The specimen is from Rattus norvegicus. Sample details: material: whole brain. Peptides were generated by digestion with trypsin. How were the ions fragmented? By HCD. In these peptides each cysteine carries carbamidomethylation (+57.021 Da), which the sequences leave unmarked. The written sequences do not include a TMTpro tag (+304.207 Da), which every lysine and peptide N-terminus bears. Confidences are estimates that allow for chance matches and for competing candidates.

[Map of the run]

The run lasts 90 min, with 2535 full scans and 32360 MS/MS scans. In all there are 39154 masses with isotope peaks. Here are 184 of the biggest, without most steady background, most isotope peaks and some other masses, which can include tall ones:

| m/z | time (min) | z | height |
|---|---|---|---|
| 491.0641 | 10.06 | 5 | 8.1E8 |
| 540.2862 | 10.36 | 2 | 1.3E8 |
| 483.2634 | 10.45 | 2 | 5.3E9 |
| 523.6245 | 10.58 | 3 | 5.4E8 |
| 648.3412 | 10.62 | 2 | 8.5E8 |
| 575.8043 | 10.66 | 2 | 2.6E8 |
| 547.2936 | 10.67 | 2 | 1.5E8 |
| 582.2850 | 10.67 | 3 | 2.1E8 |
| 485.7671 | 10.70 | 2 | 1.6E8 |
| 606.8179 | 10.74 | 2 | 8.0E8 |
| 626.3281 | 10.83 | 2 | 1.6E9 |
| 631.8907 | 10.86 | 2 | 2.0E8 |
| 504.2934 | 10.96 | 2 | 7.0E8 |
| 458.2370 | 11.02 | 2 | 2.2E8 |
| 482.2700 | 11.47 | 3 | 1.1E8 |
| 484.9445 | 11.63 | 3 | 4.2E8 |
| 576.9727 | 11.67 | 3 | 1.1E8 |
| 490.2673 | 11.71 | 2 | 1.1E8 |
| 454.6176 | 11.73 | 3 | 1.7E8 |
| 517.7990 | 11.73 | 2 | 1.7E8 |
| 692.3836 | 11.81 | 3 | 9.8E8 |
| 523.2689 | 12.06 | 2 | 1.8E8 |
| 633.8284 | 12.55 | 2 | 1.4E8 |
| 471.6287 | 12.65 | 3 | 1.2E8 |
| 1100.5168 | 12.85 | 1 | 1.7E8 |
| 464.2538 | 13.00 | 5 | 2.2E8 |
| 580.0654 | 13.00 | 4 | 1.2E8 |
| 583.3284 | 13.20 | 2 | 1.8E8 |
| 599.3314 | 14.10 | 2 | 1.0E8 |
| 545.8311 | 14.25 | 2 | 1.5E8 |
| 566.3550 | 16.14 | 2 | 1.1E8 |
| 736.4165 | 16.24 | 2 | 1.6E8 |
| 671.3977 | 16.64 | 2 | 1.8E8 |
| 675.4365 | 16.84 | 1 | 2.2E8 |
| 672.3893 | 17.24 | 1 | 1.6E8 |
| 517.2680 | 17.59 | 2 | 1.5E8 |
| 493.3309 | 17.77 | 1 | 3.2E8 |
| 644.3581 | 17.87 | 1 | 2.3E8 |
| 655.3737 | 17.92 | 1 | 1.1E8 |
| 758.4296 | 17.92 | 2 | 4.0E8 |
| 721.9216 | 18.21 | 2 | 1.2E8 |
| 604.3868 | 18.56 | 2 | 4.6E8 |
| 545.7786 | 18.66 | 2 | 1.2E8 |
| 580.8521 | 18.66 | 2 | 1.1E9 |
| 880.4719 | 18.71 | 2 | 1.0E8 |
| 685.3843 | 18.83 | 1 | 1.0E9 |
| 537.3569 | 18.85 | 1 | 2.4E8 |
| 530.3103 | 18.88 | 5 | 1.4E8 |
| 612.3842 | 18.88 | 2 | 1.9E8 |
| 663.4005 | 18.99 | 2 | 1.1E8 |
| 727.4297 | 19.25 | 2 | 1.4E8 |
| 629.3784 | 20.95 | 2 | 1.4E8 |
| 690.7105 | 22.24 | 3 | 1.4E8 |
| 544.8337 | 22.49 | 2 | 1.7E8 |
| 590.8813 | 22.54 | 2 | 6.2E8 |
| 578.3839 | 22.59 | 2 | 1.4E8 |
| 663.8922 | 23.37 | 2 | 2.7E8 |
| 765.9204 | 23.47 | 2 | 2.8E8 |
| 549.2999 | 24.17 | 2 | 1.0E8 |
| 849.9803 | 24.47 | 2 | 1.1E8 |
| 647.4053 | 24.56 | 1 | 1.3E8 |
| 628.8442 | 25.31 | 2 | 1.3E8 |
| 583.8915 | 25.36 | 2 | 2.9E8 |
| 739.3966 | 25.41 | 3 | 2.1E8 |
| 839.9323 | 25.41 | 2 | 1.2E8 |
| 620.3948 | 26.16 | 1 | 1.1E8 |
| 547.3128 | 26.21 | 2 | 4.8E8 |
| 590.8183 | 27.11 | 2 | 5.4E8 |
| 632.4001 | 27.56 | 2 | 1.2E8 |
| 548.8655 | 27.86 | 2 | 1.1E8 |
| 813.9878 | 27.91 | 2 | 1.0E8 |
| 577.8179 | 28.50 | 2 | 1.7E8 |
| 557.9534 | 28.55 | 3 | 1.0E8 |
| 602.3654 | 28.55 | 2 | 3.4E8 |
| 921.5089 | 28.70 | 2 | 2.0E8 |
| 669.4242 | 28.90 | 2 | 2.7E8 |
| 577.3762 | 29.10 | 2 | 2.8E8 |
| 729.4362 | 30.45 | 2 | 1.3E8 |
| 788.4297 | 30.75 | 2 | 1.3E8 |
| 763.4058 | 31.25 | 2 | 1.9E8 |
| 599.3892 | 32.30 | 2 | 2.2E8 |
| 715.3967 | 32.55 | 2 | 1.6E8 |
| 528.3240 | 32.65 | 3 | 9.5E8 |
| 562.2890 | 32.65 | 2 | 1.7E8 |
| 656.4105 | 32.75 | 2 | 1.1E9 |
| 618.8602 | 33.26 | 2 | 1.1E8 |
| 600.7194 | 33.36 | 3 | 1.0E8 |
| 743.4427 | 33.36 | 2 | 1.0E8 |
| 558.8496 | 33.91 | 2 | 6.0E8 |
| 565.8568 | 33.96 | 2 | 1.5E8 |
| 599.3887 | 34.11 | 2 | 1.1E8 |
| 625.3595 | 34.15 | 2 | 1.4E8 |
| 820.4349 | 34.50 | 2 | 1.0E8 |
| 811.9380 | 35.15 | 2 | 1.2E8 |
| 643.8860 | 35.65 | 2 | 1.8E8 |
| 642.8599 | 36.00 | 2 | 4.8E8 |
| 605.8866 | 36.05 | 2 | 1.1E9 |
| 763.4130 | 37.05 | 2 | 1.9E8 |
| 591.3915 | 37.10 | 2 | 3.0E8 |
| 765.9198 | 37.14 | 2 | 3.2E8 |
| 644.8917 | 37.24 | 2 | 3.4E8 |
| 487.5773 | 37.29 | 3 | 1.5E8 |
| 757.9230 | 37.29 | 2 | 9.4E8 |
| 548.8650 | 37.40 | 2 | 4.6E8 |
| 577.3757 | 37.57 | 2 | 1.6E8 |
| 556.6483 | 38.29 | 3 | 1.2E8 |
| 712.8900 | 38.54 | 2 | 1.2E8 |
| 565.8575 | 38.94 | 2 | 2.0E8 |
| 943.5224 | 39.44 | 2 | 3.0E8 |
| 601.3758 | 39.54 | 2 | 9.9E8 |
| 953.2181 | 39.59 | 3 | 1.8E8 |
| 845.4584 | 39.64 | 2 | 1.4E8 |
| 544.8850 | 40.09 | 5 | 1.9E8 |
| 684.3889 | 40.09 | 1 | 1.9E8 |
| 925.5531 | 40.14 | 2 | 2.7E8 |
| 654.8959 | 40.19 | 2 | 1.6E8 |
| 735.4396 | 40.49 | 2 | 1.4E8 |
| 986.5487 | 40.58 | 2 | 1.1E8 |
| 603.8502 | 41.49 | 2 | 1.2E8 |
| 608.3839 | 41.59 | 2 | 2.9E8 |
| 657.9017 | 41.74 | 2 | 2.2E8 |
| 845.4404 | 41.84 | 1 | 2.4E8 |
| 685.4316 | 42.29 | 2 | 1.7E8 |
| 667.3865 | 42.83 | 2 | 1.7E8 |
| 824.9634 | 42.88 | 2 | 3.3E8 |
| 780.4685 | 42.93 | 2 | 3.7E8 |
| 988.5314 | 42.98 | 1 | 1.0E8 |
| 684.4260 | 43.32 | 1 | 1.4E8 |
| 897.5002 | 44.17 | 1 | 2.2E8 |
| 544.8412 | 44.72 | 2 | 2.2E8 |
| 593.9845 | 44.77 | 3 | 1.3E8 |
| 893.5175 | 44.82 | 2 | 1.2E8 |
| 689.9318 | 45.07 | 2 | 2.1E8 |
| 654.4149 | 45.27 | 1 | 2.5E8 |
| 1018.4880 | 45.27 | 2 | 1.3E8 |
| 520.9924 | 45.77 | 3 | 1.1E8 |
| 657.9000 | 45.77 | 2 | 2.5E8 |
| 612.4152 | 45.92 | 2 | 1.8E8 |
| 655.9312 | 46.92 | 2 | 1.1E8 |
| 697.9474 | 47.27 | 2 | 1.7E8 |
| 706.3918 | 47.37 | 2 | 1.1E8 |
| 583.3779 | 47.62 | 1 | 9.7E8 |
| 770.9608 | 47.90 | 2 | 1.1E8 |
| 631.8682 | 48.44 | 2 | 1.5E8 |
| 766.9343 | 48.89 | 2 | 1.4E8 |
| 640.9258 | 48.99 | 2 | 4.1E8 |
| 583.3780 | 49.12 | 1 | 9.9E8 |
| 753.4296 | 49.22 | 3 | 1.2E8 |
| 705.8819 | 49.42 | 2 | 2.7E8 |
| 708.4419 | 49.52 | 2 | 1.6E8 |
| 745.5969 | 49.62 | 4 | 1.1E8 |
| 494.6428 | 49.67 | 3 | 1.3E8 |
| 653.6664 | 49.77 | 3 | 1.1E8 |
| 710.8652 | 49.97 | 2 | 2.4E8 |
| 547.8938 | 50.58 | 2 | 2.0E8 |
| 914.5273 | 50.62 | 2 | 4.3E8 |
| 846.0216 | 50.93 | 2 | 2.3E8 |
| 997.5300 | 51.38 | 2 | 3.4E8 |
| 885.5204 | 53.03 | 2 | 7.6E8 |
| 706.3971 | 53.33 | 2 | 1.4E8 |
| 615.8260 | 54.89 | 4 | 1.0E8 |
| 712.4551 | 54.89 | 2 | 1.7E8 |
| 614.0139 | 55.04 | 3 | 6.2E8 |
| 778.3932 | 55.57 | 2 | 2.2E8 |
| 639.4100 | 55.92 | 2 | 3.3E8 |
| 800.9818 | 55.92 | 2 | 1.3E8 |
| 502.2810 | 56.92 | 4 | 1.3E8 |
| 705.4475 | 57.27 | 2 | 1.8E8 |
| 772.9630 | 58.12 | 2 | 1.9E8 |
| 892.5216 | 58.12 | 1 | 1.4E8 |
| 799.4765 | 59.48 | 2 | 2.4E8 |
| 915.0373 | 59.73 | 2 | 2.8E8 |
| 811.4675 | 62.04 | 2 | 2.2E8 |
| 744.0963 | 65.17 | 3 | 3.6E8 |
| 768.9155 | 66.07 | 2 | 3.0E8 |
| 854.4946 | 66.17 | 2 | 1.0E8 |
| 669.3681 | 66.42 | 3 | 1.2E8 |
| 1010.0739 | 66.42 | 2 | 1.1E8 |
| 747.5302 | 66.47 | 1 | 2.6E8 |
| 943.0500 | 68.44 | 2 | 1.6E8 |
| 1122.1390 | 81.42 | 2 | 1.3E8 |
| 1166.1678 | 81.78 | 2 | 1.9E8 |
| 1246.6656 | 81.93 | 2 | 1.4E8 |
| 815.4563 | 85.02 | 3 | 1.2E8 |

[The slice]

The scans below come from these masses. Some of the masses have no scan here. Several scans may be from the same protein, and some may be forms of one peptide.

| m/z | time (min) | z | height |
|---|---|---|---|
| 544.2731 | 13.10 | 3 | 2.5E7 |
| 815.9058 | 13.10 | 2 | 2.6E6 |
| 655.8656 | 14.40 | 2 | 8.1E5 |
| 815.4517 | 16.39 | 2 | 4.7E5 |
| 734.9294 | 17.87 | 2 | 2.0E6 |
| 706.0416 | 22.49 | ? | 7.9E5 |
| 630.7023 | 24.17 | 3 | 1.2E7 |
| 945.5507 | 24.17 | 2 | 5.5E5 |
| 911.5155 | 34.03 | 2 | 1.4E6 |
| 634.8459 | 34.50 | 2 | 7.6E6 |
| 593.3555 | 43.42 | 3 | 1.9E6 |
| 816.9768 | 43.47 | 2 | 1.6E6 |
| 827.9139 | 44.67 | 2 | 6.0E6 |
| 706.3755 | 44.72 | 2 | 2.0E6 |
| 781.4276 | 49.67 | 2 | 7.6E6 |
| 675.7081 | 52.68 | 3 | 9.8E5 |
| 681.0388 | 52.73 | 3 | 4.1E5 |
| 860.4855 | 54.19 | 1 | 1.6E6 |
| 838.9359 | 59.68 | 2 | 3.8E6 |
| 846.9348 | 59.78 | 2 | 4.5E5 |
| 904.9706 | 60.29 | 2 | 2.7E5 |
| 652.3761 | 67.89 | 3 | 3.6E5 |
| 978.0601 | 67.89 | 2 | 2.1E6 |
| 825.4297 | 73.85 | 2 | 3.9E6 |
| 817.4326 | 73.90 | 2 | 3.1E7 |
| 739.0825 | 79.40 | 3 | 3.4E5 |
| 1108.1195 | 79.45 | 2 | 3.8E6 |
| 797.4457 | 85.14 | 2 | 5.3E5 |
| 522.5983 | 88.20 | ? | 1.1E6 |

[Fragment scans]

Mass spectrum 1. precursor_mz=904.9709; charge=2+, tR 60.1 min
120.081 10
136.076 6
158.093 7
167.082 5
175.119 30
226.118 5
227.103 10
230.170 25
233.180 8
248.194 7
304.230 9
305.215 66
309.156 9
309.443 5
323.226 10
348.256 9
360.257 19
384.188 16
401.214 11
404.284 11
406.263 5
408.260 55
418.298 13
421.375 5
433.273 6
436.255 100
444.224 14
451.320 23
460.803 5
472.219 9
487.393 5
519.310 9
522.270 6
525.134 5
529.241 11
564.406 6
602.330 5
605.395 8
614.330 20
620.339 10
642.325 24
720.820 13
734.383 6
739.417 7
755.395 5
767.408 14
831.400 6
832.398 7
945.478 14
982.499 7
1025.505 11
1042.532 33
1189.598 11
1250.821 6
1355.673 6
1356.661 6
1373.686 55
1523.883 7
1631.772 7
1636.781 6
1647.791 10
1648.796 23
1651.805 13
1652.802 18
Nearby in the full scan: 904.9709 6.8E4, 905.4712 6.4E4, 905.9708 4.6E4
Interpreted peaks: 175.119 y1 +R, 401.214 y3 +PE, 734.383 y6 +YGL, 945.478 y8 +PN, 1042.532 y9 +P, 1189.598 y10 +F, 1373.686 y12 +PS, 436.255 b1 +M, 620.339 b3 +PS, 767.408 b4 +F, 158.093 y1-17, 384.188 y3-17, 831.400 y7-17, 1025.505 y9-17, 1355.673 y12-18, 1356.661 y12-17, 602.330 b3-18, 408.260 a1, 739.417 a4, 227.103 PE internal, 309.156 PPN internal, 472.219 PPNY internal, 529.241 PPNYG internal, 642.325 PPNYGL internal, 120.081 F immonium, 136.076 Y immonium, 305.215 tag ion
Best hit: MPSFPPNYGLPER
Confidence: 99%
Protein: NADH dehydrogenase [ubiquinone] 1 beta subcomplex subunit 7 (Ndufb7, D3ZLT1)

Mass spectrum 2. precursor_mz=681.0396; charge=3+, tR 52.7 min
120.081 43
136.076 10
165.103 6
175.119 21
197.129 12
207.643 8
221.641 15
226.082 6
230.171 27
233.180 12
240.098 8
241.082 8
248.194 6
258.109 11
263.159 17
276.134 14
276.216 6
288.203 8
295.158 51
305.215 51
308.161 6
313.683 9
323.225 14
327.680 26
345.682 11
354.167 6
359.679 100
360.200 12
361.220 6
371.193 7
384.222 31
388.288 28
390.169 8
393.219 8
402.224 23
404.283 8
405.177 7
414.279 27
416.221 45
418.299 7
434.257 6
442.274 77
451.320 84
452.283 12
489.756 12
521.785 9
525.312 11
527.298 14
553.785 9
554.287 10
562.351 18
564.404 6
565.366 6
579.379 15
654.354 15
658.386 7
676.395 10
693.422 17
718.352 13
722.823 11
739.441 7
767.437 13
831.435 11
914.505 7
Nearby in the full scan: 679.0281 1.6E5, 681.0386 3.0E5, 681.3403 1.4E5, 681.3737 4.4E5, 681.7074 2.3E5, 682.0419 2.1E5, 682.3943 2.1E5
Interpreted peaks: 451.320 y1 +K, 579.379 y2 +Q, 693.422 y3 +N, 442.274 b1 +H, 221.641 b1^2+, 295.158 b2^2+ +M[Oxidation], 718.352 b3 +E, 359.679 b3^2+, 831.435 b4 +L, 416.221 b4^2+, 489.756 b5^2+ +F, 553.785 b6^2+ +Q, 562.351 y2-17, 676.395 y3-17, 525.312 b2-64, 654.354 b3-64, 767.437 b4-64, 914.505 b5-64, 414.279 a1, 240.098 QE-18 internal, 258.109 QE internal, 276.134 FQ internal, 371.193 QEL internal, 390.169 M[Oxidation]EL internal, 405.177 FQE internal, 120.081 F immonium, 305.215 tag ion, 554.287 b6^2+ iso1
Best hit: HM[Oxidation]ELFQELNQK
Confidence: 99%
Protein: Adhesion G protein-coupled receptor B3 (Adgrb3, D4A831)

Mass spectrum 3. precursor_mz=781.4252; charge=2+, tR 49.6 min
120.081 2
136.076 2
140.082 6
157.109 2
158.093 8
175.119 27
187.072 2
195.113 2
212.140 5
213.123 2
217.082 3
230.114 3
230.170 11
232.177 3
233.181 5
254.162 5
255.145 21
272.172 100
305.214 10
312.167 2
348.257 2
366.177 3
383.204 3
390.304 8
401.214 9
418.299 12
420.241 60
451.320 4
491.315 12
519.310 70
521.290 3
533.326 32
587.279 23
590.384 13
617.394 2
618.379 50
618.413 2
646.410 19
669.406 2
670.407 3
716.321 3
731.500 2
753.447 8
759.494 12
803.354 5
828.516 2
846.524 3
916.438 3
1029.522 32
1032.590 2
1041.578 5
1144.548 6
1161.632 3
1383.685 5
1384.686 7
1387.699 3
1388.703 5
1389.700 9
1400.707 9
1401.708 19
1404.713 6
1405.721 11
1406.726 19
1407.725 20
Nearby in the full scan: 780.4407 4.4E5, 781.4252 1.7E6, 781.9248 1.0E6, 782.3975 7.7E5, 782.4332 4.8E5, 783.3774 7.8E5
Interpreted peaks: 175.119 y1 +R, 272.172 y2 +P, 401.214 y3 +E, 587.279 y5 +GE, 716.321 y6 +E, 803.354 y7 +S, 916.438 y8 +I, 1029.522 y9 +L, 1144.548 y10 +D, 418.299 b1 +L, 533.326 b2 +D, 646.410 b3 +L, 759.494 b4 +I, 846.524 b5 +S, 1032.590 b7 +EG, 1161.632 b8 +E, 157.109 y1-18, 158.093 y1-17, 254.162 y2-18, 255.145 y2-17, 383.204 y3-18, 828.516 b5-18, 390.304 a1, 618.413 a3, 731.500 a4, 187.072 EG internal, 217.082 SE internal, 305.214 tag ion
Best hit: LDLISEGEEPR
Confidence: 99%
Protein: Equilibrative nucleoside transporter 1 (Slc29a1, O54698)

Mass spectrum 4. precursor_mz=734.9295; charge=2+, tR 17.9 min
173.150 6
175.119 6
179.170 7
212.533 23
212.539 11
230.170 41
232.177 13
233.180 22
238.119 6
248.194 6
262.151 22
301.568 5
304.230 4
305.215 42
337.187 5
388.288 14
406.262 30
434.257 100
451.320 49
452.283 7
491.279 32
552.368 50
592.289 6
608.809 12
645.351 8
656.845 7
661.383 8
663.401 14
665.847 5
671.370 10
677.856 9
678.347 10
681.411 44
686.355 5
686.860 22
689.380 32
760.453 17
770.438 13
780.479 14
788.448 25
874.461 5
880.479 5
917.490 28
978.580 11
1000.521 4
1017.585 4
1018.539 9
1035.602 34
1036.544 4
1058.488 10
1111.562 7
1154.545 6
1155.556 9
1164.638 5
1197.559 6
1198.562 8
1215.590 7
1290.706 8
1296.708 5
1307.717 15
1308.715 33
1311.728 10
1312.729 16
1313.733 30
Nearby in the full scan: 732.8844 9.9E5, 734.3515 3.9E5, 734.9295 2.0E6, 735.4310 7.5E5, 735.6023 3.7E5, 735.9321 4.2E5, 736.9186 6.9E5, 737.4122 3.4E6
Interpreted peaks: 451.320 y1 +K, 552.368 y2 +T, 681.411 y3 +E, 780.479 y4 +V, 978.580 y6 +PT, 1035.602 y7 +G, 434.257 b1 +E, 491.279 b2 +G, 689.380 b4 +PT, 788.448 b5 +V, 917.490 b6 +E, 1018.539 b7 +T, 663.401 y3-18, 1017.585 y7-18, 671.370 b4-18, 770.438 b5-18, 1000.521 b7-18, 406.262 a1, 661.383 a4, 760.453 a5, 305.215 tag ion
Best hit: EGPTVETK
Confidence: 99%
Protein: Uncharacterized protein KIAA1143 homolog (Q5RKH3)

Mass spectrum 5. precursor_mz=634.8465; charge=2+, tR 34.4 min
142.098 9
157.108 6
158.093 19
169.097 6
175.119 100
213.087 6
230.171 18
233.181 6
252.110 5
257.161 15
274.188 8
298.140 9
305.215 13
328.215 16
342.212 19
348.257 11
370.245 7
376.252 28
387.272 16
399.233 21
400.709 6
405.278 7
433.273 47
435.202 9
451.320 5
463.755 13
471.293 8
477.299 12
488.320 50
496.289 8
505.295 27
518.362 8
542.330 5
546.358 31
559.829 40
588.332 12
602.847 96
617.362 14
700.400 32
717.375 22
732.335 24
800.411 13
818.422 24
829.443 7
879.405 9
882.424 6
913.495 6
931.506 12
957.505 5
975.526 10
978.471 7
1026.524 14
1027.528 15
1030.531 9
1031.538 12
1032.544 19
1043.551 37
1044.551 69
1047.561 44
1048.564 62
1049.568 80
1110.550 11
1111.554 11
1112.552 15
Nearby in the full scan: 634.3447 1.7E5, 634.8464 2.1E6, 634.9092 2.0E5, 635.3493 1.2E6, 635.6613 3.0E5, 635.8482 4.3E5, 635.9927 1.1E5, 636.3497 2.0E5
Interpreted peaks: 175.119 y1 +R, 274.188 y2 +V, 387.272 y3 +L, 488.320 y4 +T, 617.362 y5 +E, 376.252 b1 +A, 505.295 b2 +E, 882.424 b5 +M[Oxidation]ET, 157.108 y1-18, 158.093 y1-17, 257.161 y2-17, 370.245 y3-17, 471.293 y4-17, 700.400 y6-64, 829.443 y7-64, 588.332 b3-64, 717.375 b4-64, 818.422 b5-64, 931.506 b6-64, 348.257 a1, 477.299 a2, 602.847 precursor-64^2+, 305.215 tag ion
Best hit: AEM[Oxidation]ETLVR
Confidence: 99%
Protein: Dihydropyrimidinase-related protein 5 (Dpysl5, Q9JHU0)

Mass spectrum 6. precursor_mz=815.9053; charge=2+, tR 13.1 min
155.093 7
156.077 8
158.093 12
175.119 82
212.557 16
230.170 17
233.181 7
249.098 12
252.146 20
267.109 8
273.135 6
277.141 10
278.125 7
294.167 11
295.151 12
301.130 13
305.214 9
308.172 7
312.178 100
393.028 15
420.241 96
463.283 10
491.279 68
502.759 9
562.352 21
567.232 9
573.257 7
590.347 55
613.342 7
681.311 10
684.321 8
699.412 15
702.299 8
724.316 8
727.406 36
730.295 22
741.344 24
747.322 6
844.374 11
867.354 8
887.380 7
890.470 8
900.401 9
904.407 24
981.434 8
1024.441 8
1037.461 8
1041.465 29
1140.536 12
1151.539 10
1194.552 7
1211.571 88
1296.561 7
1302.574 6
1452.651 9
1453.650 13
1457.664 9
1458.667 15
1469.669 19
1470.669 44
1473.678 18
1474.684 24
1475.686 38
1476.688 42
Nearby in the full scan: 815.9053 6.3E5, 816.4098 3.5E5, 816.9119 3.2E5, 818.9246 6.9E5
Interpreted peaks: 175.119 y1 +R, 312.178 y2 +H, 684.321 y5 +GWE, 741.344 y6 +G, 904.407 y7 +Y, 1041.465 y8 +H, 1140.536 y9 +V, 1211.571 y10 +A, 420.241 b1 +D, 491.279 b2 +A, 590.347 b3 +V, 727.406 b4 +H, 890.470 b5 +Y, 502.759 b7^2+ +GG, 158.093 y1-17, 294.167 y2-18, 295.151 y2-17, 724.316 y6-17, 887.380 y7-17, 1024.441 y8-17, 1194.552 y10-17, 463.283 a2, 562.352 a3, 699.412 a4, 249.098 EH-18 internal, 267.109 EH internal, 273.135 HY-28 internal, 301.130 HY internal, 308.172 AVH internal, 305.214 tag ion
Best hit: DAVHYGGWEHR
Confidence: 99%
Protein: Glucosidase II alpha subunit (Ganab, D3ZAN3)

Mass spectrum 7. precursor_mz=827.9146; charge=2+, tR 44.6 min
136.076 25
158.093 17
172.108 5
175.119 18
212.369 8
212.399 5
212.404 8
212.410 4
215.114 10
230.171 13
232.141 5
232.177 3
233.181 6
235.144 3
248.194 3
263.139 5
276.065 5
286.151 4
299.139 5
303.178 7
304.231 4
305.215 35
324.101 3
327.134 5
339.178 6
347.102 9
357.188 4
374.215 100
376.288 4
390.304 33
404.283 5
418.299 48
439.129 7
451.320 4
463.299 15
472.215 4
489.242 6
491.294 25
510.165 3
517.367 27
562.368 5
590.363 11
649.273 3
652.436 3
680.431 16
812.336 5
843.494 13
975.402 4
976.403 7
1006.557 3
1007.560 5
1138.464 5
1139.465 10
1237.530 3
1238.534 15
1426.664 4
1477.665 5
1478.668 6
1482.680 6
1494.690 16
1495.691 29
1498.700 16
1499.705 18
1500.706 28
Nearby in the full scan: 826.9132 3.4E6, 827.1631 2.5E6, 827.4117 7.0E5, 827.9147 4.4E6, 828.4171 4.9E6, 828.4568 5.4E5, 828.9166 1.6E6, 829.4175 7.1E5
Interpreted peaks: 175.119 y1 +R, 232.141 y2 +G, 303.178 y3 +A, 374.215 y4 +A, 489.242 y5 +D, 649.273 y6 +C, 812.336 y7 +Y, 975.402 y8 +Y, 1138.464 y9 +Y, 1237.530 y10 +V, 418.299 b1 +I, 517.367 b2 +V, 680.431 b3 +Y, 843.494 b4 +Y, 1006.557 b5 +Y, 158.093 y1-17, 215.114 y2-17, 286.151 y3-17, 357.188 y4-17, 472.215 y5-17, 390.304 a1, 652.436 a3, 235.144 VY-28 internal, 263.139 VY internal, 276.065 CD internal, 299.139 YY-28 internal, 324.101 YC internal, 327.134 YY internal, 347.102 CDA internal, 439.129 YCD internal, 510.165 YCDA internal, 136.076 Y immonium, 305.215 tag ion
Best hit: IVYYYCDAAGR
Confidence: 99%
Protein: Phosphoacetylglucosamine mutase (Pgm3, A6I1U8)

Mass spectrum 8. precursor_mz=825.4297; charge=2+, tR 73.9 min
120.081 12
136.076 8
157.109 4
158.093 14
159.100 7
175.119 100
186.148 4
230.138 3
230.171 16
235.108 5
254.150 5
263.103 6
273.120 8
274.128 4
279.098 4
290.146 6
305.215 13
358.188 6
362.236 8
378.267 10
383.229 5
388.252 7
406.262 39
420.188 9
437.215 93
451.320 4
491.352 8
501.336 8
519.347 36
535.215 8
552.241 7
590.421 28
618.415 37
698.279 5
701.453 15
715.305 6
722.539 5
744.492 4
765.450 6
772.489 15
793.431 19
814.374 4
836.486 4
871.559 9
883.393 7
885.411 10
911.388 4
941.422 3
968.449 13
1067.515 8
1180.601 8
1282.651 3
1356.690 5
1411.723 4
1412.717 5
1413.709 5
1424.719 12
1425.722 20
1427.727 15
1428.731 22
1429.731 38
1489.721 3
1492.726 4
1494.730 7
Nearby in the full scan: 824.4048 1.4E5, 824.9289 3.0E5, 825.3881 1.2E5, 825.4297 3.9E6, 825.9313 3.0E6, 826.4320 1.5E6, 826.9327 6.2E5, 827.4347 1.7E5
Interpreted peaks: 175.119 y1 +R, 290.146 y2 +D, 437.215 y3 +F, 552.241 y4 +D, 715.305 y5 +Y, 814.374 y6 +V, 885.411 y7 +A, 406.262 b1 +T, 519.347 b2 +L, 618.415 b3 +V, 765.450 b4 +M[Oxidation], 836.486 b5 +A, 157.109 y1-18, 158.093 y1-17, 273.120 y2-17, 420.188 y3-17, 535.215 y4-17, 698.279 y5-17, 968.449 y8-64, 1067.515 y9-64, 1180.601 y10-64, 501.336 b2-18, 701.453 b4-64, 772.489 b5-64, 871.559 b6-64, 378.267 a1, 491.352 a2, 590.421 a3, 793.431 precursor-64^2+, 235.108 DF-28 internal, 263.103 DF internal, 279.098 YD internal, 120.081 F immonium, 136.076 Y immonium, 305.215 tag ion
Best hit: TLVM[Oxidation]AVYDFDR
Confidence: 99%
Protein: Synaptotagmin-1 (Syt1, P21707)

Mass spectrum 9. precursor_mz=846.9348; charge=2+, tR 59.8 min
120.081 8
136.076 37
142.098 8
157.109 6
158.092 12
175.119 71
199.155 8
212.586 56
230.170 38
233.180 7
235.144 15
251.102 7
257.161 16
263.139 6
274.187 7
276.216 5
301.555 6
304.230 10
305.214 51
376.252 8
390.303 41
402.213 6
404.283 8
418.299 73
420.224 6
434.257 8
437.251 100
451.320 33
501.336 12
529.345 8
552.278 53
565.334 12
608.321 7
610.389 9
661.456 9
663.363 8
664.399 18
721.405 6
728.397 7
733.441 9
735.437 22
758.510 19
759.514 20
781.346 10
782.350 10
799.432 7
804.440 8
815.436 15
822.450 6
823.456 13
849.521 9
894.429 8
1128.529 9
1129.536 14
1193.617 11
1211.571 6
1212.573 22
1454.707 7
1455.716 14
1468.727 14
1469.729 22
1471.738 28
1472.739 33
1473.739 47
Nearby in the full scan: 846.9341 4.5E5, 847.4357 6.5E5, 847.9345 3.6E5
Interpreted peaks: 175.119 y1 +R, 274.187 y2 +V, 437.251 y3 +Y, 552.278 y4 +D, 781.346 y7 +GGD, 894.429 y8 +I, 1128.529 y10 +YA, 418.299 b1 +L, 565.334 b2 +M[Oxidation], 728.397 b3 +Y, 799.432 b4 +A, 157.109 y1-18, 158.092 y1-17, 257.161 y2-17, 420.224 y3-17, 1211.571 y11-64, 501.336 b2-64, 664.399 b3-64, 735.437 b4-64, 390.303 a1, 136.076 Y immonium, 305.214 tag ion, 782.350 y7 iso1
Best hit: LM[Oxidation]YAIGGDDYVR
Confidence: 99%
Protein: Prenylcysteine oxidase 1 (Pcyox1, Q99ML5)

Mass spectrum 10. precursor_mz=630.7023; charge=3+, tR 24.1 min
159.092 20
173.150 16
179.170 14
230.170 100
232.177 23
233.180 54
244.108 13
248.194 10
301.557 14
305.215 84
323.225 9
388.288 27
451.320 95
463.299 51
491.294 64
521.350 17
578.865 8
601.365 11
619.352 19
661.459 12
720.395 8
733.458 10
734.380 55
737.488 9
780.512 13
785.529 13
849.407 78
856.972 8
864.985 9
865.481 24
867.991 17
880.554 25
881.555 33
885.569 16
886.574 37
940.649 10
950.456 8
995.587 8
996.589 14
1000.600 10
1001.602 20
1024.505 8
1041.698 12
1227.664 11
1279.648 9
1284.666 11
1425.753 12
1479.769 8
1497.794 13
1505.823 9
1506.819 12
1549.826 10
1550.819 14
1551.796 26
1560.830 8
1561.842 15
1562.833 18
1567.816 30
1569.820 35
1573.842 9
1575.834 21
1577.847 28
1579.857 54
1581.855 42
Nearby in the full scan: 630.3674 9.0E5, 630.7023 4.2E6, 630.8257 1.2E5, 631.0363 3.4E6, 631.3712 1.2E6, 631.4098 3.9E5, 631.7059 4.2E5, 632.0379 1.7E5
Interpreted peaks: 451.320 y1 +K, 940.649 y3 +GK, 1041.698 y4 +T, 521.350 y4^2+, 578.865 y5^2+ +D, 491.294 b1 +W, 619.352 b2 +Q, 734.380 b3 +D, 849.407 b4 +D, 950.456 b5 +T, 720.395 b7^2+ +GK, 463.299 a1, 159.092 W immonium, 305.215 tag ion
Best hit: WQDDTGKK
Confidence: 99%
Protein: Large ribosomal subunit protein uL3 (Rpl3, P21531)

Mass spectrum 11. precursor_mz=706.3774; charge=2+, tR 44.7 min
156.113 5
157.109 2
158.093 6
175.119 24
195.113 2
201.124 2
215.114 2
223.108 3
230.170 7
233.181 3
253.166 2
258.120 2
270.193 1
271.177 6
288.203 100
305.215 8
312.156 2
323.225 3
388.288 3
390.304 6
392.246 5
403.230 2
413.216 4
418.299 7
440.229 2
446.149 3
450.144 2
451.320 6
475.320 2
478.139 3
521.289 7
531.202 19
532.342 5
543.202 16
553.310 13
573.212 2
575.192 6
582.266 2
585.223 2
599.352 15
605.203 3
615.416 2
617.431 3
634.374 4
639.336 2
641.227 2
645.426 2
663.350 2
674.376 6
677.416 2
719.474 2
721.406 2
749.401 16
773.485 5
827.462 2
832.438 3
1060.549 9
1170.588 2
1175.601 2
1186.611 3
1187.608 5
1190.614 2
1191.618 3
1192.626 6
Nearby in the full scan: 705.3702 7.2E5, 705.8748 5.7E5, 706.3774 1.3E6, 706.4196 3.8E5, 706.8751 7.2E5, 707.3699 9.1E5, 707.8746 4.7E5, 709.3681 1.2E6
Interpreted peaks: 175.119 y1 +R, 288.203 y2 +I, 403.230 y3 +D, 663.350 y5 +M[Oxidation]L, 392.246 b1 +S, 521.289 b2 +E, 634.374 b3 +L, 749.401 b4 +D, 157.109 y1-18, 158.093 y1-17, 270.193 y2-18, 271.177 y2-17, 599.352 y5-64, 827.462 y7-64, 832.438 b5-64, 1060.549 b7-64, 721.406 a4, 674.376 precursor-64^2+, 305.215 tag ion
Best hit: SELDM[Oxidation]LDIR
Confidence: 99%
Protein: Annexin A6 (Anxa6, P48037)

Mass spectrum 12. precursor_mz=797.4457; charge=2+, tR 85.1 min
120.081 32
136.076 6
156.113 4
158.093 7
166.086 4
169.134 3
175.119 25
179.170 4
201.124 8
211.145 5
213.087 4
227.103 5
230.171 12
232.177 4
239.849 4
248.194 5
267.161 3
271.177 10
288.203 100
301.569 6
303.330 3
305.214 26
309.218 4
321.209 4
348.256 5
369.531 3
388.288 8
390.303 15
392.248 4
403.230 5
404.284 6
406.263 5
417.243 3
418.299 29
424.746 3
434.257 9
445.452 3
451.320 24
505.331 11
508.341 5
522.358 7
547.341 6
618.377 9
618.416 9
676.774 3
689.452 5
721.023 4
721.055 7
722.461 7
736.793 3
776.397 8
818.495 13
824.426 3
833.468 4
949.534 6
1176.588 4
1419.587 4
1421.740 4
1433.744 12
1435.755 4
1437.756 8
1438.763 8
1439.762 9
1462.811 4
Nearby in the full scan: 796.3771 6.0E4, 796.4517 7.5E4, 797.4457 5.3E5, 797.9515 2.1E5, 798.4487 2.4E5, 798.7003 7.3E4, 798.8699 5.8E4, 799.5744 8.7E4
Interpreted peaks: 175.119 y1 +R, 288.203 y2 +L, 403.230 y3 +D, 776.397 y6 +MLE, 1176.588 y10, 418.299 b1 +I, 505.331 b2 +S, 618.416 b3 +L, 689.452 b4 +A, 818.495 b5 +E, 949.534 b6 +M, 158.093 y1-17, 271.177 y2-17, 390.303 a1, 201.124 SL internal, 305.214 tag ion
Best hit: ISLAEMLEDLR
Confidence: 99%
Protein: 60S ribosomal export protein NMD3 (Nmd3, F6PUQ7)

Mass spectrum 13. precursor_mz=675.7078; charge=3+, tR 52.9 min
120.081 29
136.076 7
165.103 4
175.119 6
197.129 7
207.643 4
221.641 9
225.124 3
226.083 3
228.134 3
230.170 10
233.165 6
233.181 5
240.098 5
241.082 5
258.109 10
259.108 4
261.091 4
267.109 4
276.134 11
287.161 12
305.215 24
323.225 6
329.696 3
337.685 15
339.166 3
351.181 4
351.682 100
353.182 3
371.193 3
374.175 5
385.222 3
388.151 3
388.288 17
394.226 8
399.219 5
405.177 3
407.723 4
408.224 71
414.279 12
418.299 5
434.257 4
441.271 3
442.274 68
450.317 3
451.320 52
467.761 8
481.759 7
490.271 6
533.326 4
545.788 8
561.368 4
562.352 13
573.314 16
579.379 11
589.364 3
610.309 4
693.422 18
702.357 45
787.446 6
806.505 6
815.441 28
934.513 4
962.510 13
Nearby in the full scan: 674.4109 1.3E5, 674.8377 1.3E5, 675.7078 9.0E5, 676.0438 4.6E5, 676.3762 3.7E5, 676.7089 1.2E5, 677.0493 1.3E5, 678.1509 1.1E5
Against scan 2, this peptide measures about 16.00 Da lighter. The peaks in common include scan 2's b1, b1^2+, y1, y2 and y3. Shifted by that mass, divided by the ion's charge: scan 2's b2^2+ to 287.161, b3 to 702.357, b3^2+ to 351.682, b4 to 815.441, b4^2+ to 408.224.
Interpreted peaks: 451.320 y1 +K, 579.379 y2 +Q, 693.422 y3 +N, 806.505 y4 +L, 442.274 b1 +H, 221.641 b1^2+, 573.314 b2 +M, 287.161 b2^2+, 702.357 b3 +E, 351.682 b3^2+, 815.441 b4 +L, 408.224 b4^2+, 962.510 b5 +F, 481.759 b5^2+, 545.788 b6^2+ +Q, 610.309 b7^2+ +E, 561.368 y2-18, 562.352 y2-17, 399.219 b4-18^2+, 414.279 a1, 787.446 a4, 934.513 a5, 228.134 LN internal, 240.098 QE-18 internal, 258.109 QE internal, 261.091 ME internal, 276.134 FQ internal, 353.182 QEL-18 internal, 371.193 QEL internal, 374.175 MEL internal, 405.177 FQE internal, 120.081 F immonium, 305.215 tag ion
Best hit: HMELFQELNQK
Confidence: 99%
Protein: Adhesion G protein-coupled receptor B3 (Adgrb3, D4A831)

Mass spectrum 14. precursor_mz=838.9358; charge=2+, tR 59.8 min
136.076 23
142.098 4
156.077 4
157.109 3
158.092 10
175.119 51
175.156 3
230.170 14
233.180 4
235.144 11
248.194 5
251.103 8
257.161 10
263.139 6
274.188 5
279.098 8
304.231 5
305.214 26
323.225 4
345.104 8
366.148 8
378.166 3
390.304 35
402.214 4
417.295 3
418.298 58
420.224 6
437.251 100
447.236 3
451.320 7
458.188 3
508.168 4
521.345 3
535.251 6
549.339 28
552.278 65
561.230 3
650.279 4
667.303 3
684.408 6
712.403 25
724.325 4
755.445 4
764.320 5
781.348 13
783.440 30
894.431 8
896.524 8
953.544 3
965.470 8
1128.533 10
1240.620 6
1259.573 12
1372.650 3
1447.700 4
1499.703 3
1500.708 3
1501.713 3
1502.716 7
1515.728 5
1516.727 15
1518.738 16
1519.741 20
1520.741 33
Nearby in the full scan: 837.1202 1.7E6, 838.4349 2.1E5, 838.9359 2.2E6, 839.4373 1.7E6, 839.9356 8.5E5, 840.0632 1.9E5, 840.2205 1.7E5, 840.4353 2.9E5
Against scan 9, the neutral mass is about 16.00 Da lighter. Shared peaks include scan 9's b1, y1, y2, y3, y4, y7, y8 and y10. Shifted by that mass: that scan's b2 to 549.339, b3 to 712.403, b4 to 783.440.
Interpreted peaks: 175.119 y1 +R, 274.188 y2 +V, 437.251 y3 +Y, 552.278 y4 +D, 667.303 y5 +D, 724.325 y6 +G, 781.348 y7 +G, 894.431 y8 +I, 965.470 y9 +A, 1128.533 y10 +Y, 1259.573 y11 +M, 418.298 b1 +L, 549.339 b2 +M, 712.403 b3 +Y, 783.440 b4 +A, 896.524 b5 +I, 953.544 b6 +G, 1240.620 b9 +GDD, 157.109 y1-18, 158.092 y1-17, 257.161 y2-17, 420.224 y3-17, 535.251 y4-17, 650.279 y5-17, 764.320 y7-17, 390.304 a1, 521.345 a2, 684.408 a3, 755.445 a4, 235.144 YV-28 internal, 251.103 DY-28 internal, 263.139 YV internal, 279.098 DY internal, 345.104 GGDD internal, 366.148 MYA internal, 378.166 DYV internal, 136.076 Y immonium, 305.214 tag ion
Best hit: LMYAIGGDDYVR
Confidence: 99%
Protein: Prenylcysteine oxidase 1 (Pcyox1, Q99ML5)

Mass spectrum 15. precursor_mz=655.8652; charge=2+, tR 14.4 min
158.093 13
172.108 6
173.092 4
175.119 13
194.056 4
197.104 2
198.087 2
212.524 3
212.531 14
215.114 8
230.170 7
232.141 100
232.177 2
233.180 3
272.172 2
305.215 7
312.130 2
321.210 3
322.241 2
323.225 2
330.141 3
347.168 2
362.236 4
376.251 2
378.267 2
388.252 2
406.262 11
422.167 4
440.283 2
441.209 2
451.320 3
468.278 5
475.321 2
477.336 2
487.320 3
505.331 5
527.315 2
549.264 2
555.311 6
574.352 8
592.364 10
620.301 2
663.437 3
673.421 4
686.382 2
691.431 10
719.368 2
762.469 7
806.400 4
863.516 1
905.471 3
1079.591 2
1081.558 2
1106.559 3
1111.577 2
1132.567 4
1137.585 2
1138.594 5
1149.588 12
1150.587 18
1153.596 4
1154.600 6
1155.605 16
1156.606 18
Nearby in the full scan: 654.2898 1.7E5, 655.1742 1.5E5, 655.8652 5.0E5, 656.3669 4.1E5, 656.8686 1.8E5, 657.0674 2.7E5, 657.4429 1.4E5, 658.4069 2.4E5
Interpreted peaks: 175.119 y1 +R, 232.141 y2 +G, 347.168 y3 +D, 549.264 y5 +TT, 620.301 y6 +A, 719.368 y7 +V, 806.400 y8 +S, 905.471 y9 +V, 406.262 b1 +T, 505.331 b2 +V, 592.364 b3 +S, 691.431 b4 +V, 762.469 b5 +A, 863.516 b6 +T, 1079.591 b8 +TD, 158.093 y1-17, 215.114 y2-17, 330.141 y3-17, 487.320 b2-18, 574.352 b3-18, 673.421 b4-18, 378.267 a1, 477.336 a2, 663.437 a4, 173.092 AT internal, 305.215 tag ion
Best hit: TVSVATTDGR
Confidence: 99%
Protein: Low-density lipoprotein receptor-related protein 8 (Lrp8, A6JYS8)

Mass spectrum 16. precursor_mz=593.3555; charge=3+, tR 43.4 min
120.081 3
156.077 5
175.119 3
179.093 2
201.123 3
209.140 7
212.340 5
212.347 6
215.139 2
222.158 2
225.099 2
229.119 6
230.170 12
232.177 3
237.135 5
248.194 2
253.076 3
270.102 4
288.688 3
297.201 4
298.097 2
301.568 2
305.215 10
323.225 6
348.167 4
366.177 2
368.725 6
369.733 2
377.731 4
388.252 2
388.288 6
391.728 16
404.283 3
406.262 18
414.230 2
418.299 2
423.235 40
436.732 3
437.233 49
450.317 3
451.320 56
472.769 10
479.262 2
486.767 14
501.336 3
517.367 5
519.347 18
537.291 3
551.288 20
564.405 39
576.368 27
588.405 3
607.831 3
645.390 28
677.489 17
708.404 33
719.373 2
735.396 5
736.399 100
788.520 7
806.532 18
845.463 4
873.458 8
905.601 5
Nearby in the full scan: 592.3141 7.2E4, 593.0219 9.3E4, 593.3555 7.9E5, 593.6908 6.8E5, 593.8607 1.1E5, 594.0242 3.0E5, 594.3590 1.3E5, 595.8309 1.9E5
Interpreted peaks: 451.320 y1 +K, 564.405 y2 +L, 677.489 y3 +I, 806.532 y4 +E, 905.601 y5 +V, 406.262 b1 +T, 519.347 b2 +L, 576.368 b3 +G, 736.399 b4 +C, 873.458 b5 +H, 437.233 b5^2+, 486.767 b6^2+ +V, 551.288 b7^2+ +E, 607.831 b8^2+ +I, 788.520 y4-18, 501.336 b2-18, 708.404 a4, 845.463 a5, 201.123 VE-28 internal, 209.140 HV-28 internal, 229.119 VE internal, 237.135 HV internal, 270.102 CH-28 internal, 298.097 CH internal, 348.167 HVE-18 internal, 366.177 HVE internal, 479.262 HVEI internal, 305.215 tag ion
Best hit: TLGCHVEILK
Confidence: 99%
Protein: C-Maf-inducing protein (Cmip, A0A0G2JYB9)

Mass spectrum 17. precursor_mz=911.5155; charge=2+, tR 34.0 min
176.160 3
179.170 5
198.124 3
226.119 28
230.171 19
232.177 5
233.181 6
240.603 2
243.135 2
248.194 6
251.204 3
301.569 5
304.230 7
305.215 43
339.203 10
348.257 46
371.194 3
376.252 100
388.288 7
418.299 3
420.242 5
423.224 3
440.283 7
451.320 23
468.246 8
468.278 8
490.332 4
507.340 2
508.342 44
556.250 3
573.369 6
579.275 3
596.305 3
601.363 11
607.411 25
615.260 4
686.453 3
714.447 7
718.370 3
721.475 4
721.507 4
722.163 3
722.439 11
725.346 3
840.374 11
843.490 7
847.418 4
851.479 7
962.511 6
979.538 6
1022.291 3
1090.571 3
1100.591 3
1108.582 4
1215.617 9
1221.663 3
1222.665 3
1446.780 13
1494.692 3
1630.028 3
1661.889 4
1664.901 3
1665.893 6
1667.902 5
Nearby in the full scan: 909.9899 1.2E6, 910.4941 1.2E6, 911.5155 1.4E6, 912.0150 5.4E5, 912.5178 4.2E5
Interpreted peaks: 451.320 y1 +K, 508.342 y2 +G, 607.411 y3 +V, 722.439 y4 +D, 851.479 y5 +E, 979.538 y6 +Q, 1108.582 y7 +E, 1221.663 y8 +L, 1446.780 y10 +PQ, 376.252 b1 +A, 601.363 b3 +PQ, 714.447 b4 +L, 843.490 b5 +E, 1100.591 b7 +QE, 1215.617 b8 +D, 490.332 y2-18, 962.511 y6-17, 1090.571 y7-18, 348.257 a1, 573.369 a3, 686.453 a4, 198.124 PQ-28 internal, 226.119 PQ internal, 243.135 LE internal, 339.203 PQL internal, 371.194 QLE internal, 468.246 PQLE internal, 596.305 PQLEQ internal, 725.346 PQLEQE internal, 305.215 tag ion, 1222.665 y8 iso1
Best hit: APQLEQEDVGK
Confidence: 99%
Protein: TATA element modulatory factor 1 (Tmf1, A0A0G2JZ48)

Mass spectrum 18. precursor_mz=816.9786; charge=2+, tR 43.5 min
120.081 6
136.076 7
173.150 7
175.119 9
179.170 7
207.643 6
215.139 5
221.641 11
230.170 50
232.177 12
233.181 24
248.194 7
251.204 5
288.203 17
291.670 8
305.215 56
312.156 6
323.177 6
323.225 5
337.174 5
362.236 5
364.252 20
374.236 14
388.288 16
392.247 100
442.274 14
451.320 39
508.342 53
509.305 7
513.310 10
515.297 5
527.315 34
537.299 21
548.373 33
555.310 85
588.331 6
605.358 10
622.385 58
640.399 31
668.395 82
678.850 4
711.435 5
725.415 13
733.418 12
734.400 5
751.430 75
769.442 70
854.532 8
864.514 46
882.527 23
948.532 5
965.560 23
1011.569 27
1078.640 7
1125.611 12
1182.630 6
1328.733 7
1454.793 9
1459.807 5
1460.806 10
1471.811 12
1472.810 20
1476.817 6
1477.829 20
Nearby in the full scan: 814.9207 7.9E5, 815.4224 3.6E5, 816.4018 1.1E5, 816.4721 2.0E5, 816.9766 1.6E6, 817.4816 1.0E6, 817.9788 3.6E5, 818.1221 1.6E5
Interpreted peaks: 451.320 y1 +K, 508.342 y2 +G, 622.385 y3 +N, 751.430 y4 +E, 864.514 y5 +L, 965.560 y6 +T, 1078.640 y7 +L, 392.247 b1 +S, 555.310 b2 +Y, 668.395 b3 +L, 769.442 b4 +T, 882.527 b5 +L, 1011.569 b6 +E, 1125.611 b7 +N, 1182.630 b8 +G, 605.358 y3-17, 733.418 y4-18, 734.400 y4-17, 948.532 y6-17, 537.299 b2-18, 364.252 a1, 527.315 a2, 640.399 a3, 854.532 a5, 215.139 LT internal, 136.076 Y immonium, 305.215 tag ion
Best hit: SYLTLENGK
Confidence: 99%
Protein: Gamma-aminobutyric acid type B receptor subunit 1 (Gabbr1, Q9Z0U4)

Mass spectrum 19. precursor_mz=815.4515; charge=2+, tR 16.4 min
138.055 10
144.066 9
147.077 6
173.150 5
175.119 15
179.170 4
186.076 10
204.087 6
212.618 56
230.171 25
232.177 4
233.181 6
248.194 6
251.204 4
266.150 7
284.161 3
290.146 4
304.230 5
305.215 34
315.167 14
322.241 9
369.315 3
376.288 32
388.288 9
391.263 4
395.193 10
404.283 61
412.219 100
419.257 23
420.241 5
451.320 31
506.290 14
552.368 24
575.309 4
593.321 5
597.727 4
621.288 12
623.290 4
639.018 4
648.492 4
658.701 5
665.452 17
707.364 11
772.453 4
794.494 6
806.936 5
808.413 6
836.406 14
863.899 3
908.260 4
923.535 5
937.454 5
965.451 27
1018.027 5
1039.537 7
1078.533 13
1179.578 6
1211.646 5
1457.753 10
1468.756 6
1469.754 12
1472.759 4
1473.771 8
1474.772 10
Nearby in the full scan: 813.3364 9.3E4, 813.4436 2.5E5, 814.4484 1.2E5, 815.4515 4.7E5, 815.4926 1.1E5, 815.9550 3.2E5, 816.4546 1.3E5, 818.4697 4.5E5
Interpreted peaks: 451.320 y1 +K, 552.368 y2 +T, 665.452 y3 +L, 794.494 y4 +E, 923.535 y5 +E, 1211.646 y8 +SSN, 419.257 b1 +N, 506.290 b2 +S, 593.321 b3 +S, 707.364 b4 +N, 836.406 b5 +E, 965.451 b6 +E, 1078.533 b7 +L, 1179.578 b8 +T, 575.309 b3-18, 391.263 a1, 808.413 a5, 937.454 a6, 806.936 precursor-17^2+, 305.215 tag ion
Best hit: NSSNEELTK
Confidence: 99%
Protein: F-BAR domain only protein 2 (Fcho2, D3ZYR1)

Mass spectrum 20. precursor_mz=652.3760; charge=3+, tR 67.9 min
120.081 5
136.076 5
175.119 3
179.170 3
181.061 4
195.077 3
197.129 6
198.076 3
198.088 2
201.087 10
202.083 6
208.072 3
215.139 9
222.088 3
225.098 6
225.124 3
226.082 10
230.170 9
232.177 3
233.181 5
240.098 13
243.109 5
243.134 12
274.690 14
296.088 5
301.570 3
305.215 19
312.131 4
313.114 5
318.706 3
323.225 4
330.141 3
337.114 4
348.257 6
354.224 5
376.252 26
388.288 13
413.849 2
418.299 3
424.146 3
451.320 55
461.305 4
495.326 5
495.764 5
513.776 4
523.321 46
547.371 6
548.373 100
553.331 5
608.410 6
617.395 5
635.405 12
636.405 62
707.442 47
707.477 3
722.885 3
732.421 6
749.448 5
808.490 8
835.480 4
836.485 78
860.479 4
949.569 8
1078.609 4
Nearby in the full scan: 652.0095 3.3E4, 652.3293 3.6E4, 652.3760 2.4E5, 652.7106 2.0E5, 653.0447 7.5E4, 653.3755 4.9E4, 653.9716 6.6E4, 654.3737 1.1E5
Interpreted peaks: 451.320 y1 +K, 548.373 y2 +P, 274.690 y2^2+, 635.405 y3 +S, 749.448 y4 +N, 376.252 b1 +A, 523.321 b2 +F, 636.405 b3 +L, 707.442 b4 +A, 836.485 b5 +E, 949.569 b6 +L, 1078.609 b7 +E, 617.395 y3-18, 732.421 y4-17, 860.479 y5-17, 348.257 a1, 495.326 a2, 608.410 a3, 808.490 a5, 201.087 AE internal, 202.083 NS internal, 215.139 EL-28 internal, 225.124 EL-18 internal, 243.109 QN internal, 243.134 EL internal, 312.131 QNS-18 internal, 330.141 QNS internal, 120.081 F immonium, 305.215 tag ion
Best hit: AFLAELEQNSPK
Confidence: 99%
Protein: Microtubule-actin cross-linking factor 1 (Macf1, D3ZHV2)

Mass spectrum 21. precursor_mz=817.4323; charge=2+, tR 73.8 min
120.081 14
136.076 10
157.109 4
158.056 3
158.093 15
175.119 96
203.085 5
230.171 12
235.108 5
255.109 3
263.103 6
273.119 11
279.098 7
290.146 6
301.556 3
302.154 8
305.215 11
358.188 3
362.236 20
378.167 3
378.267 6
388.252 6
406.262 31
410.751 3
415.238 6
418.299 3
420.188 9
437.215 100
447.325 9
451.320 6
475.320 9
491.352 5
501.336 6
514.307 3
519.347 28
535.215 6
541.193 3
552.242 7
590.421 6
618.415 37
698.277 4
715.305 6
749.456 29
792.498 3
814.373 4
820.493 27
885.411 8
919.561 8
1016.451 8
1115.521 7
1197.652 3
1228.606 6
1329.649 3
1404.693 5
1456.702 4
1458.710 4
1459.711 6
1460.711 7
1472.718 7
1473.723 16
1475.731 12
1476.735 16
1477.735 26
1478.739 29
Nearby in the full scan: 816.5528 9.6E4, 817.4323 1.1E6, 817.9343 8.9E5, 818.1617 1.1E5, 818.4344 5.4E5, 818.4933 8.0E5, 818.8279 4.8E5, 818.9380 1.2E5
Compared with scan 8, the neutral mass is about 15.99 Da lighter. The peaks in common include scan 8's b3, y1, y2, y3, y4, y5, y6 and y7. Moved by the same mass: that scan's b4 to 749.456, b5 to 820.493.
Interpreted peaks: 175.119 y1 +R, 290.146 y2 +D, 437.215 y3 +F, 552.242 y4 +D, 715.305 y5 +Y, 814.373 y6 +V, 885.411 y7 +A, 1016.451 y8 +M, 1115.521 y9 +V, 1228.606 y10 +L, 406.262 b1 +T, 519.347 b2 +L, 618.415 b3 +V, 749.456 b4 +M, 820.493 b5 +A, 919.561 b6 +V, 1197.652 b8 +YD, 157.109 y1-18, 158.093 y1-17, 273.119 y2-17, 420.188 y3-17, 535.215 y4-17, 698.277 y5-17, 501.336 b2-18, 378.267 a1, 491.352 a2, 590.421 a3, 792.498 a5, 203.085 MA internal, 235.108 DF-28 internal, 263.103 DF internal, 279.098 YD internal, 302.154 VMA internal, 378.167 VYD internal, 415.238 LVMA internal, 541.193 YDFD internal, 120.081 F immonium, 136.076 Y immonium, 305.215 tag ion
Best hit: TLVMAVYDFDR
Confidence: 99%
Protein: Synaptotagmin-1 (Syt1, P21707)

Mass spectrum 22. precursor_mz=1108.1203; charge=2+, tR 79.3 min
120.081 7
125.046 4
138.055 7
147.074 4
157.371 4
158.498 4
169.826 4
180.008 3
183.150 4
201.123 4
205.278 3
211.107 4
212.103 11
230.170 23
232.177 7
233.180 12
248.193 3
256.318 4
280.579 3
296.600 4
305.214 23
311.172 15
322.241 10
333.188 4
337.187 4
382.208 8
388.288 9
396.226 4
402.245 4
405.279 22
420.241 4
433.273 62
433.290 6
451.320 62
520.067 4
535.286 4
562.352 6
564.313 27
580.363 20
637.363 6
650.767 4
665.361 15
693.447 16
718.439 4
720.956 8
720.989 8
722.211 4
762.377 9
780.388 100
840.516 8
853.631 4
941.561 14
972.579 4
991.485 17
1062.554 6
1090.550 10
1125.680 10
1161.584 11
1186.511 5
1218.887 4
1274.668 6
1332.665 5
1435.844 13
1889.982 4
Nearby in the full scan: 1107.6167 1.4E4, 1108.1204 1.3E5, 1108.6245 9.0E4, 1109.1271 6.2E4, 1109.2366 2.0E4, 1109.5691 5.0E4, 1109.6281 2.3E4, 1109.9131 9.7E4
Interpreted peaks: 451.320 y1 +K, 580.363 y2 +E, 693.447 y3 +L, 840.516 y4 +F, 941.561 y5 +T, 1125.680 y7 +AL, 1435.844 y10 +PNV, 433.273 b1 +Q, 564.313 b2 +M, 665.361 b3 +T, 780.388 b4 +D, 991.485 b6 +PN, 1090.550 b7 +V, 1161.584 b8 +A, 1274.668 b9 +L, 562.352 y2-18, 762.377 b4-18, 405.279 a1, 637.363 a3, 1062.554 a7, 212.103 PN internal, 311.172 PNV internal, 382.208 PNVA internal, 120.081 F immonium, 305.214 tag ion
Best hit: QMTDPNVALTFLEK
Confidence: 99%
Protein: 26S proteasome non-ATPase regulatory subunit 13 (Psmd13, B0BN93)

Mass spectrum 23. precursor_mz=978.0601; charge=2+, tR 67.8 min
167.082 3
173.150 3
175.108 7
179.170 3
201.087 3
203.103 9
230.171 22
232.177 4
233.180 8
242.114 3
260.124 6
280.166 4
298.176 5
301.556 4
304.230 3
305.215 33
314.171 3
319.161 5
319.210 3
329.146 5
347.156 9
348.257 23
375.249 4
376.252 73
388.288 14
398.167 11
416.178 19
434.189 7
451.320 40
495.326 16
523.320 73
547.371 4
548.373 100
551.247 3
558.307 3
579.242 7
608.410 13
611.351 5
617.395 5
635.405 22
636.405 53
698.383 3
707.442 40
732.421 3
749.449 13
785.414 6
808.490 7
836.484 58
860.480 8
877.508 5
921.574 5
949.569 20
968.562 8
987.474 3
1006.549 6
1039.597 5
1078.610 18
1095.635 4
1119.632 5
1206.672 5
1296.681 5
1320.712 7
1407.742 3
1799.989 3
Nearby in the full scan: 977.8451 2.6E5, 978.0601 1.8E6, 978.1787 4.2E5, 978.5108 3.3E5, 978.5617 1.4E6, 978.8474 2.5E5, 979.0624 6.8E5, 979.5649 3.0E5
The same neutral mass as scan 20, in a different charge state and at about the same time. Shared peaks include scan 20's b4, b5, b6, b7, y1, y2, y3 and y4.
Interpreted peaks: 451.320 y1 +K, 548.373 y2 +P, 635.405 y3 +S, 749.449 y4 +N, 877.508 y5 +Q, 1006.549 y6 +E, 1119.632 y7 +L, 376.252 b1 +A, 523.320 b2 +F, 636.405 b3 +L, 707.442 b4 +A, 836.484 b5 +E, 949.569 b6 +L, 1078.610 b7 +E, 1206.672 b8 +Q, 1320.712 b9 +N, 1407.742 b10 +S, 617.395 y3-18, 732.421 y4-17, 860.480 y5-17, 348.257 a1, 495.326 a2, 608.410 a3, 808.490 a5, 921.574 a6, 201.087 AE internal, 314.171 LAE internal, 305.215 tag ion
Best hit: AFLAELEQNSPK
Confidence: 99%
Protein: Microtubule-actin cross-linking factor 1 (Macf1, D3ZHV2)

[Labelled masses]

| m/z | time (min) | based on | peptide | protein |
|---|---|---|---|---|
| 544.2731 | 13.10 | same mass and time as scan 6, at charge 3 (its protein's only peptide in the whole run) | DAVHYGGWEHR | Ganab (rests on one peptide) |
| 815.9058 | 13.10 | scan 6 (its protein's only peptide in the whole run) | DAVHYGGWEHR | Ganab (rests on one peptide) |
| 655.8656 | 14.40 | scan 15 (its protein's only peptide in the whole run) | TVSVATTDGR | Lrp8 (rests on one peptide) |
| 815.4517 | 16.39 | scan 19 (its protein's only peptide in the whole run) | NSSNEELTK | Fcho2 (rests on one peptide) |
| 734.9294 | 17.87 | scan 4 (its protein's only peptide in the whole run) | EGPTVETK | Uncharacterized protein KIAA1143 homolog (Q5RKH3) (rests on one peptide) |
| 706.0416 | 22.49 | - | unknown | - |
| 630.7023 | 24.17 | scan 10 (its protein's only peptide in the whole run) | WQDDTGKK | Rpl3 (rests on one peptide) |
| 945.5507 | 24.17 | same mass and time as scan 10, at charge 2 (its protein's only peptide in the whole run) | WQDDTGKK | Rpl3 (rests on one peptide) |
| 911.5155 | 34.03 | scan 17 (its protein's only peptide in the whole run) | APQLEQEDVGK | Tmf1 (rests on one peptide) |
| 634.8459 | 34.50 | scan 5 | AEM[Oxidation]ETLVR | Dpysl5 |
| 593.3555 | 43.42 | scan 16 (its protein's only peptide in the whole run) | TLGCHVEILK | Cmip (rests on one peptide) |
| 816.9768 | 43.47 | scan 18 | SYLTLENGK | Gabbr1 |
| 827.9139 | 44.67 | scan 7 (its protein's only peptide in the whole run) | IVYYYCDAAGR | Pgm3 (rests on one peptide) |
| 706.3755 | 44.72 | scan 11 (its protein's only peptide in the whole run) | SELDM[Oxidation]LDIR | Anxa6 (rests on one peptide) |
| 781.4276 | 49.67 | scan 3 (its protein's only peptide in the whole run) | LDLISEGEEPR | Slc29a1 (rests on one peptide) |
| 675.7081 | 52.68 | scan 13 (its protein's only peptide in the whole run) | HMELFQELNQK | Adgrb3 (rests on one peptide) |
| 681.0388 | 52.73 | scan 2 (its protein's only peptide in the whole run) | HM[Oxidation]ELFQELNQK | Adgrb3 (rests on one peptide) |
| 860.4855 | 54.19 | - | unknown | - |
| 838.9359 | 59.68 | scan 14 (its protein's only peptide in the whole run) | LMYAIGGDDYVR | Pcyox1 (rests on one peptide) |
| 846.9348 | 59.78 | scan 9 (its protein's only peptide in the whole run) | LM[Oxidation]YAIGGDDYVR | Pcyox1 (rests on one peptide) |
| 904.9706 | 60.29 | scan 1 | MPSFPPNYGLPER | Ndufb7 |
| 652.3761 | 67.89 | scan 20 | AFLAELEQNSPK | Macf1 |
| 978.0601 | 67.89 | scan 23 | AFLAELEQNSPK | Macf1 |
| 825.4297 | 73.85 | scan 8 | TLVM[Oxidation]AVYDFDR | Syt1 |
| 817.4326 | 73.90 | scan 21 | TLVMAVYDFDR | Syt1 |
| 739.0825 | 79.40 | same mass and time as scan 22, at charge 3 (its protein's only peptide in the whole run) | QMTDPNVALTFLEK | Psmd13 (rests on one peptide) |
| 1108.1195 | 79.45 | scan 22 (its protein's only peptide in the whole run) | QMTDPNVALTFLEK | Psmd13 (rests on one peptide) |
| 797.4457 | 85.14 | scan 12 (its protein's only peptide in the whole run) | ISLAEMLEDLR | Nmd3 (rests on one peptide) |
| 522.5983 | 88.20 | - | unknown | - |